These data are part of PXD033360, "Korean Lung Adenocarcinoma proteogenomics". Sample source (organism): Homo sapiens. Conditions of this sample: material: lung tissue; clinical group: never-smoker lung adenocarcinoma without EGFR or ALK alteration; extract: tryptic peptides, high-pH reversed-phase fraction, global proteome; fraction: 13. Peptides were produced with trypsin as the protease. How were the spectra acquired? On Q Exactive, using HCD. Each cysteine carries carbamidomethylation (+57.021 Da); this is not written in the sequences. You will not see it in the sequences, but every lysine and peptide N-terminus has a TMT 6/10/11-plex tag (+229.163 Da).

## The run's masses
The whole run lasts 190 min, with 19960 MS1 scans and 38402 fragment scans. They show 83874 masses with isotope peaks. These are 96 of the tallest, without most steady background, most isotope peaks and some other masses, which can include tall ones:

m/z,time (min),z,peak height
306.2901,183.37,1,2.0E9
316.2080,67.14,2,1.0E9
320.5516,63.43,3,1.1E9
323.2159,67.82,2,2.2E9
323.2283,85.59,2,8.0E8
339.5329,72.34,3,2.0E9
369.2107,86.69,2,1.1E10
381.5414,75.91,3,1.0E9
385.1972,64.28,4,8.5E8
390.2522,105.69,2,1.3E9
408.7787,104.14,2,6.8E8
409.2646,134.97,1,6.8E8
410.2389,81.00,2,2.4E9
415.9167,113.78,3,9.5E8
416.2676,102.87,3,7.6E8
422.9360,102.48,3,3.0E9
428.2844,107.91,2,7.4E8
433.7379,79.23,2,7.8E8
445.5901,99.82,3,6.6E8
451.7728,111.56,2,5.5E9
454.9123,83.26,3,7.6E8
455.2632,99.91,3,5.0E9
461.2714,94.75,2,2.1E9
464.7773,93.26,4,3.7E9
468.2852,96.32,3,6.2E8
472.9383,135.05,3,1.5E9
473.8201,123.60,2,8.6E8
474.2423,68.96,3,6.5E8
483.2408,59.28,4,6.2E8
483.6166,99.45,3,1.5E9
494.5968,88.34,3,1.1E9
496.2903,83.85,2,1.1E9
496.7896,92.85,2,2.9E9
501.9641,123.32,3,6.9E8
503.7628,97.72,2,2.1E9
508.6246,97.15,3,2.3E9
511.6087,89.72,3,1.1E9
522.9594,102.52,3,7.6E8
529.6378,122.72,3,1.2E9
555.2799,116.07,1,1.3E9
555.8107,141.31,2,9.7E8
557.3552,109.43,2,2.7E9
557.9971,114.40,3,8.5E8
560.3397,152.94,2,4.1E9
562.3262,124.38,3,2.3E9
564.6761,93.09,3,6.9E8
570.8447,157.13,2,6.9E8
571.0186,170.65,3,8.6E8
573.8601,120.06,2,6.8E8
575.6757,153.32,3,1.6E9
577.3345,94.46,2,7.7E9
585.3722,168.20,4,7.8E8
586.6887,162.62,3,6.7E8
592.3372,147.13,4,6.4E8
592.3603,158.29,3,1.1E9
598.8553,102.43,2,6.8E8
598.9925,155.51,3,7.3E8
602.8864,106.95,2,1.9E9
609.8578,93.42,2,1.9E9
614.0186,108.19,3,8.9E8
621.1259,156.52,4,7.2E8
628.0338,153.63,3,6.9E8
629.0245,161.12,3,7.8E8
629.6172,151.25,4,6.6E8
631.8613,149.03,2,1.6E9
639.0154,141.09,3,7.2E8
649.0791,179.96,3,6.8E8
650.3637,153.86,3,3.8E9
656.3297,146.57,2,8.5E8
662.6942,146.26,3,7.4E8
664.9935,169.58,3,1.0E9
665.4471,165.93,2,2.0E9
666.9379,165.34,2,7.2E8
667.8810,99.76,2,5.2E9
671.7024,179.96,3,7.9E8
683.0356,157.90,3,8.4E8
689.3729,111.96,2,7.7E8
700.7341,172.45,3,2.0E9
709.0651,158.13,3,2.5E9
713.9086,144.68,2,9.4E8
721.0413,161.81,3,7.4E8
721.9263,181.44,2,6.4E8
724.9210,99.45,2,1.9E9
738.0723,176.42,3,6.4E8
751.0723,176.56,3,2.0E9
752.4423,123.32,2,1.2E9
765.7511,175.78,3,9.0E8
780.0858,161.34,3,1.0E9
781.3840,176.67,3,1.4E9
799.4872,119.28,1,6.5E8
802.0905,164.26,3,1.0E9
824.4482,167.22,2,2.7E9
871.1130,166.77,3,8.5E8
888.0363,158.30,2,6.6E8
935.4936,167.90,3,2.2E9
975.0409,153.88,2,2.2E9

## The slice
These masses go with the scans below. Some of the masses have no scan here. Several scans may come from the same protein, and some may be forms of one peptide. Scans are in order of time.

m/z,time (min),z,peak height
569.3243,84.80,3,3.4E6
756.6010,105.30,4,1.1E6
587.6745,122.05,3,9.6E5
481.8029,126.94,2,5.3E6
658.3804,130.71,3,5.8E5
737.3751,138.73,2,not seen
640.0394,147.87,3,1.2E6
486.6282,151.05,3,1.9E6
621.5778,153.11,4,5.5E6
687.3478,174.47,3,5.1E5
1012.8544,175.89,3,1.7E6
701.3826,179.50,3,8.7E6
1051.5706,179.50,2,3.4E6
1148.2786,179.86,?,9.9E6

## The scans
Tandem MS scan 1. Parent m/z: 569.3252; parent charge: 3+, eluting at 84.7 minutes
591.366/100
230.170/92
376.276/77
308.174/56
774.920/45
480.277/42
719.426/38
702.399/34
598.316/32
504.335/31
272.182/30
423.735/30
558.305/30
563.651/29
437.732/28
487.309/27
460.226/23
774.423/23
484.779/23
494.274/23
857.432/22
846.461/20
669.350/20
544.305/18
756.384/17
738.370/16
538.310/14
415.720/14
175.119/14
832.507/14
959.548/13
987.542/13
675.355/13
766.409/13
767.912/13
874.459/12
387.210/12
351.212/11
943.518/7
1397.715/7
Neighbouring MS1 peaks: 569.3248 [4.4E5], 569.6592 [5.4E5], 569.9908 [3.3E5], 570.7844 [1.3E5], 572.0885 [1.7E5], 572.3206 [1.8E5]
Best hit: NRDASTLQSQK
P(correct): 99%
Annotated peaks: 376.276 y1 | 504.335 y2 | 591.366 y3 | 719.426 y4 | 832.507 y5 | 308.174 b3++ | 387.210 b5++ | 874.459 b6 | 437.732 b6++ | 987.542 b7 | 494.274 b7++ | 558.305 b8++ | 487.309 y2-NH3 | 702.399 y4-NH3 | 351.212 y4-H2O++ | 598.316 b3-NH3 | 669.350 b4-NH3 | 756.384 b5-NH3 | 857.432 b6-NH3 | 846.461 a6 | 959.548 a7 | 563.651 precursor-NH3+++ | 230.170 cleaved tag

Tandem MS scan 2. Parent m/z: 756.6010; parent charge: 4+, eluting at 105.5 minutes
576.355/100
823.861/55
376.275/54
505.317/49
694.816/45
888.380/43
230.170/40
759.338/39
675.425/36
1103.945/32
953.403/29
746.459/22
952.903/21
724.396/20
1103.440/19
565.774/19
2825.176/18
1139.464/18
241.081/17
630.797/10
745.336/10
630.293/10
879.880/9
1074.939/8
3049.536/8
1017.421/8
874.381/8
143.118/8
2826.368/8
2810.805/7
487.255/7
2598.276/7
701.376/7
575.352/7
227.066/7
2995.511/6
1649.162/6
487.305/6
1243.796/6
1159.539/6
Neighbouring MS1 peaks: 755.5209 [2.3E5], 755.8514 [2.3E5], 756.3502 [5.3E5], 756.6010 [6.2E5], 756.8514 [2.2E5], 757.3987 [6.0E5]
Best hit: GREEHYEEEEEEEEDGAAVAEK at M+1
P(correct): 99%
Annotated peaks: 376.275 y1 | 505.317 y2 | 576.355 y3 | 675.425 y4 | 746.459 y5 | 701.376 b4 | 565.774 b7++ | 630.293 b8++ | 694.816 b9++ | 759.338 b10++ | 823.861 b11++ | 888.380 b12++ | 952.903 b13++ | 1017.421 b14++ | 1074.939 b15++ | 1103.440 b16++ | 487.305 y2-H2O | 230.170 cleaved tag | 630.797 b8++ iso1 | 953.403 b13++ iso1 | 1103.945 b16++ iso1

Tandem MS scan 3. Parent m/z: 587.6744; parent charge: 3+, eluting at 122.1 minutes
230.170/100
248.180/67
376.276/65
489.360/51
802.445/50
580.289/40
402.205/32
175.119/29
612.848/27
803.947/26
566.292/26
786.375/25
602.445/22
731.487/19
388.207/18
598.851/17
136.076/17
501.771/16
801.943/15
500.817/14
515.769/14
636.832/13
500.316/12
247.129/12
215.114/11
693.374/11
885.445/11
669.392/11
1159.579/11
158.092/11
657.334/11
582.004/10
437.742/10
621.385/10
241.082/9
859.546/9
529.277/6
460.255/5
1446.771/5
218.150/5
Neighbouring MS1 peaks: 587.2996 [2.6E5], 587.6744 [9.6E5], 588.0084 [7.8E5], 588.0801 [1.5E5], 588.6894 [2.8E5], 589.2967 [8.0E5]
Best hit: CRQEVQELLK
P(correct): 99%
Annotated peaks: 376.276 y1 | 489.360 y2 | 602.445 y3 | 731.487 y4 | 859.546 y5 | 402.205 b4++ | 515.769 b6++ | 1159.579 b7 | 580.289 b7++ | 636.832 b8++ | 693.374 b9++ | 529.277 b2-NH3 | 657.334 b3-NH3 | 786.375 b4-NH3 | 885.445 b5-NH3 | 582.004 precursor-NH3+++ | 230.170 cleaved tag

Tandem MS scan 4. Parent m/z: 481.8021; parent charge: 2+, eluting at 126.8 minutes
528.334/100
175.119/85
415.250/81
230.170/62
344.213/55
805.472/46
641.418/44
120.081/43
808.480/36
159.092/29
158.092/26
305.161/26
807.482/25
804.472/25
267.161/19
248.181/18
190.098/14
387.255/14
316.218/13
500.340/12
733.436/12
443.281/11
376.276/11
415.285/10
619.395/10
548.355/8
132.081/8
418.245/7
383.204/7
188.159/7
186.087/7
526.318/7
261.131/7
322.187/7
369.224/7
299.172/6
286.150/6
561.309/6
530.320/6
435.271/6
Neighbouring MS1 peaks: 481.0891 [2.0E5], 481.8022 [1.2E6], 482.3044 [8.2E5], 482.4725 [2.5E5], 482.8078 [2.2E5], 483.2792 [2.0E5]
Best hit: GLAGLFR
P(correct): 85%
Alternatives: something else - 15%
Annotated peaks: 175.119 y1 | 322.187 y2 | 435.271 y3 | 528.334 b4 | 641.418 b5 | 158.092 y1-NH3 | 305.161 y2-NH3 | 418.245 y3-NH3 | 500.340 a4 | 120.081 Imm-F | 230.170 cleaved tag

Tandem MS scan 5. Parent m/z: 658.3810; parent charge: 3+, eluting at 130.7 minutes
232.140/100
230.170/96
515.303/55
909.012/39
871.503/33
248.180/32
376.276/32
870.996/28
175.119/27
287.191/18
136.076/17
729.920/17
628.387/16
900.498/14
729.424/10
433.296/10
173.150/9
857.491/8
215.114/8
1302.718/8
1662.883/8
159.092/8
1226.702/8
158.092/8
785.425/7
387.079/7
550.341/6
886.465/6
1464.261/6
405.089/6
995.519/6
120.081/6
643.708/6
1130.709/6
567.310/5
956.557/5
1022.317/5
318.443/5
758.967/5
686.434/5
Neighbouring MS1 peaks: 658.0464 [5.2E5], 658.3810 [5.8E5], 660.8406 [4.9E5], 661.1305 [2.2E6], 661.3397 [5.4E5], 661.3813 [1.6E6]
Best hit: GIDLTQVKGTGPDGR at M+1
P(correct): 99%
Annotated peaks: 175.119 y1 | 232.140 y2 | 287.191 b1 | 515.303 b3 | 628.387 b4 | 729.424 b5 | 857.491 b6 | 956.557 b7 | 870.996 b13++ | 158.092 y1-NH3 | 215.114 y2-NH3 | 686.434 int(TQVK) | 230.170 cleaved tag | 871.503 b13++ iso1

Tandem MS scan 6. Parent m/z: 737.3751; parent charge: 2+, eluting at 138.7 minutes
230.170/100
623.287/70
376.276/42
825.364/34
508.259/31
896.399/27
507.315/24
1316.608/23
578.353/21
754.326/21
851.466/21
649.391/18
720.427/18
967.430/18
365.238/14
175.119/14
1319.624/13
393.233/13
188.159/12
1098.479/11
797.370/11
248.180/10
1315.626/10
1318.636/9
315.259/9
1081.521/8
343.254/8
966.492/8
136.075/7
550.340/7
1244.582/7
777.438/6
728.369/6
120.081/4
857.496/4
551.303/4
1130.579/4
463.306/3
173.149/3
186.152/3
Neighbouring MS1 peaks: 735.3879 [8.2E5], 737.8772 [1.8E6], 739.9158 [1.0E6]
Best hit: YDDMAAAMK
P(correct): 99%
Annotated peaks: 376.276 y1 | 507.315 y2 | 578.353 y3 | 649.391 y4 | 720.427 y5 | 851.466 y6 | 966.492 y7 | 1081.521 y8 | 393.233 b1 | 508.259 b2 | 623.287 b3 | 754.326 b4 | 825.364 b5 | 896.399 b6 | 967.430 b7 | 1098.479 b8 | 365.238 a1 | 797.370 a5 | 728.369 precursor-H2O++ | 136.075 Imm-Y | 230.170 cleaved tag

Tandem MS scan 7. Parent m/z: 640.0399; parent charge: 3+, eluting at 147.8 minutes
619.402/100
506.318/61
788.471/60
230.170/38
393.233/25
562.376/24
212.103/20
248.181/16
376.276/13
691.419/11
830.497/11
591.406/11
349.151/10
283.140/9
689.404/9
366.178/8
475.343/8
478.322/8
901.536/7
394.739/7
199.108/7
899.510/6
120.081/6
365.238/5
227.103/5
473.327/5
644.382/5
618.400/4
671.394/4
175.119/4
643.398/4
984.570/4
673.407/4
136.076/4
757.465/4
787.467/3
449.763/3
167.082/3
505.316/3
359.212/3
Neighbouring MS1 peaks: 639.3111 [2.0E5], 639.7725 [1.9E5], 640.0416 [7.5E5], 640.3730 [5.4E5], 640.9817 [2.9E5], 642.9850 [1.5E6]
Best hit: YLIPNATQPESKV
P(correct): 99%
Annotated peaks: 475.343 y2 | 562.376 y3 | 691.419 y4 | 788.471 y5 | 394.739 y5++ | 393.233 b1 | 506.318 b2 | 619.402 b3 | 830.497 b5 | 901.536 b6 | 673.407 y4-H2O | 899.510 y6-NH3 | 449.763 y6-H2O++ | 984.570 b7-H2O | 365.238 a1 | 478.322 a2 | 591.406 a3 | 199.108 int(PE-CO) | 212.103 int(PN) | 227.103 int(PE) | 283.140 int(PNA) | 671.394 int(PESK) | 136.076 Imm-Y | 230.170 cleaved tag

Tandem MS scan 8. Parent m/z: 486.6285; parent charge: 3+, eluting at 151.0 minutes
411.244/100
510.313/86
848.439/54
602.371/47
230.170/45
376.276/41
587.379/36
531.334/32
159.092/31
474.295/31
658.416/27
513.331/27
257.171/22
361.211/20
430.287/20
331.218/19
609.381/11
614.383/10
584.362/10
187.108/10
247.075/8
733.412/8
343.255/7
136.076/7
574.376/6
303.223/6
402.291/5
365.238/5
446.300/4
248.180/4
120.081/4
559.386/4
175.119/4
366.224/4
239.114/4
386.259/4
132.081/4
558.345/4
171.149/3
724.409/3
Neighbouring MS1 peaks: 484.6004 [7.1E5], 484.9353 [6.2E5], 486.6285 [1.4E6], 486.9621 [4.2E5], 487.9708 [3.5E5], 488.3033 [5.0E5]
Best hit: MLLAWTHK
P(correct): 99%
Annotated peaks: 376.276 y1 | 513.331 y2 | 257.171 y2++ | 614.383 y3 | 361.211 b1 | 474.295 b2 | 587.379 b3 | 658.416 b4 | 446.300 a2 | 559.386 a3 | 159.092 Imm-W | 230.170 cleaved tag

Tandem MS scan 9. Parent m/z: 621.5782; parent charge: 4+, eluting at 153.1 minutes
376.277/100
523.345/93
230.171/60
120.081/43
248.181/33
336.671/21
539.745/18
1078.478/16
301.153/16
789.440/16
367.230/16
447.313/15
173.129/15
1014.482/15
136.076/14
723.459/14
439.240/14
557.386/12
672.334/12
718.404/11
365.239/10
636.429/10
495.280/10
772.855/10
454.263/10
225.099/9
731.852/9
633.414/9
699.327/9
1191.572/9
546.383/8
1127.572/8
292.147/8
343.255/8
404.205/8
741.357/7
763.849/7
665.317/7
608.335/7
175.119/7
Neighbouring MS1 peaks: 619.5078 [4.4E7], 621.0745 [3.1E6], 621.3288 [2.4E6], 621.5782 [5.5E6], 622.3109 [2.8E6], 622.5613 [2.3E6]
Best hit: none found

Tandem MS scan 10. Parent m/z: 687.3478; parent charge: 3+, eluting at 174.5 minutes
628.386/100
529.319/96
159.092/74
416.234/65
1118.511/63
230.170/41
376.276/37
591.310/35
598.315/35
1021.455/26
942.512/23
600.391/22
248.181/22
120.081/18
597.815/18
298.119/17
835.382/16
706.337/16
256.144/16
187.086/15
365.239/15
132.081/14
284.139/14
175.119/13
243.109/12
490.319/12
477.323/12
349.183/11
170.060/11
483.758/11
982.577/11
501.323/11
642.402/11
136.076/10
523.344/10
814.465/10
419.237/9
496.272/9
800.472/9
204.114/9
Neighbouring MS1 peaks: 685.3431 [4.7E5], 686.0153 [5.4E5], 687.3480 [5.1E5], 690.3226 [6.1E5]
Best hit: ADLVWQPWEDLESSR
P(correct): 99%
Annotated peaks: 175.119 y1 | 349.183 y3 | 591.310 y5 | 706.337 y6 | 835.382 y7 | 1021.455 y8 | 1118.511 y9 | 416.234 b2 | 529.319 b3 | 628.386 b4 | 814.465 b5 | 501.323 a3 | 600.391 a4 | 256.144 int(PW-CO) | 284.139 int(PW) | 159.092 Imm-W | 230.170 cleaved tag

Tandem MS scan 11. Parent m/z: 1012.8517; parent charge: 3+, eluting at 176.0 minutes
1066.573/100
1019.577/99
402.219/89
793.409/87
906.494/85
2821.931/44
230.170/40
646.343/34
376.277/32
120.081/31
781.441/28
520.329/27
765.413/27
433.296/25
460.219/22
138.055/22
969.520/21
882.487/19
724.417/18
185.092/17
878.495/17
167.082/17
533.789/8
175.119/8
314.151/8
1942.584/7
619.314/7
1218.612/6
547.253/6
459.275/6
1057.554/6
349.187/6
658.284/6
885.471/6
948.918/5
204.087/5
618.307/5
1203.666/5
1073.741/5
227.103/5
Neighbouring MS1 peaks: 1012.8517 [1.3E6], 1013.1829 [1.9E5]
Best hit: GDPFFILPSFQSESSTPSTGGFSGK at M+1
P(correct): 98%
Annotated peaks: 376.277 y1 | 433.296 y2 | 520.329 y3 | 724.417 y5 | 781.441 y6 | 882.487 y7 | 969.520 y8 | 1066.573 y9 | 533.789 y9++ | 402.219 b2 | 646.343 b4 | 793.409 b5 | 906.494 b6 | 1019.577 b7 | 1203.666 b9 | 619.314 y11-NH3++ | 765.413 a5 | 878.495 a6 | 167.082 int(PS-H2O) | 185.092 int(PS) | 460.219 int(PSFQ) | 547.253 int(PSFQS) | 120.081 Imm-F | 230.170 cleaved tag

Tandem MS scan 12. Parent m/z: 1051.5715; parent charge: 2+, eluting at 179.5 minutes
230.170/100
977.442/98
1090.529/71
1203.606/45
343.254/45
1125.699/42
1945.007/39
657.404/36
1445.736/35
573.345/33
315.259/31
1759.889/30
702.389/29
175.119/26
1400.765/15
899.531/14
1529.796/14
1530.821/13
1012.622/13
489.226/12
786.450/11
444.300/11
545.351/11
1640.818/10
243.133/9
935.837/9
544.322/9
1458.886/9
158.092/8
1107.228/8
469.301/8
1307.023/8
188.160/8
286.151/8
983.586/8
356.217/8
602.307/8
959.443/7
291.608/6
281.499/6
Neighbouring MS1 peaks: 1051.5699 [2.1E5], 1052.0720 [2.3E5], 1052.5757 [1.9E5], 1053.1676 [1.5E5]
Best hit: LTEECDLLIEIIQQR
P(correct): 99%
Annotated peaks: 175.119 y1 | 544.322 y4 | 657.404 y5 | 786.450 y6 | 899.531 y7 | 1012.622 y8 | 1125.699 y9 | 1400.765 y11 | 1529.796 y12 | 1759.889 y14 | 343.254 b1 | 444.300 b2 | 573.345 b3 | 702.389 b4 | 977.442 b6 | 1090.529 b7 | 1203.606 b8 | 1445.736 b10 | 158.092 y1-NH3 | 286.151 y2-NH3 | 1640.818 y13-H2O | 959.443 b6-H2O | 315.259 a1 | 545.351 a3 | 243.133 int(IE) | 356.217 int(LIE) | 469.301 int(LLIE) | 230.170 cleaved tag

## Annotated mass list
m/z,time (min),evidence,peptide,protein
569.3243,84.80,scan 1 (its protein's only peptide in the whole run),NRDASTLQSQK,HMGN4 (rests on one peptide)
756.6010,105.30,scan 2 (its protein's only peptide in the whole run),GREEHYEEEEEEEEDGAAVAEK at M+1,GOLIM4 (rests on one peptide)
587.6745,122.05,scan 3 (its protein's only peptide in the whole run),CRQEVQELLK,CYP4F3 (or a close relative) (rests on one peptide)
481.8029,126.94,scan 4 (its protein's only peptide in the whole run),GLAGLFR,TRIM46 (rests on one peptide)
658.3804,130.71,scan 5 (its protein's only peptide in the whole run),GIDLTQVKGTGPDGR at M+1,DLAT (rests on one peptide)
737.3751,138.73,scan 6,YDDMAAAMK,YWHAB (or a close relative)
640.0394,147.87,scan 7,YLIPNATQPESKV,YWHAB
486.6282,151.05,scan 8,MLLAWTHK,PDXK
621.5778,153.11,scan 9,unknown,-
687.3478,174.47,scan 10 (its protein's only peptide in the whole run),ADLVWQPWEDLESSR,MIDEAS (rests on one peptide)
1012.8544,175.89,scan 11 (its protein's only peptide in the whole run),GDPFFILPSFQSESSTPSTGGFSGK at M+1,ARFGEF3 (rests on one peptide)
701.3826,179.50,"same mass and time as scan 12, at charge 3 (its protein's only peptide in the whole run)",LTEECDLLIEIIQQR,MID1 (rests on one peptide)
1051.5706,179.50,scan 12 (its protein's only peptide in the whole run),LTEECDLLIEIIQQR,MID1 (rests on one peptide)
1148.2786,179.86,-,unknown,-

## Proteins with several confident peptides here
- Scans 6 and 7: 2 peptides of 14-3-3 protein beta/alpha (YWHAB, P31946). These scans cover residues 21-29 and 106-118 of its 246 residues. 1 of the peptides could also come from a close relative.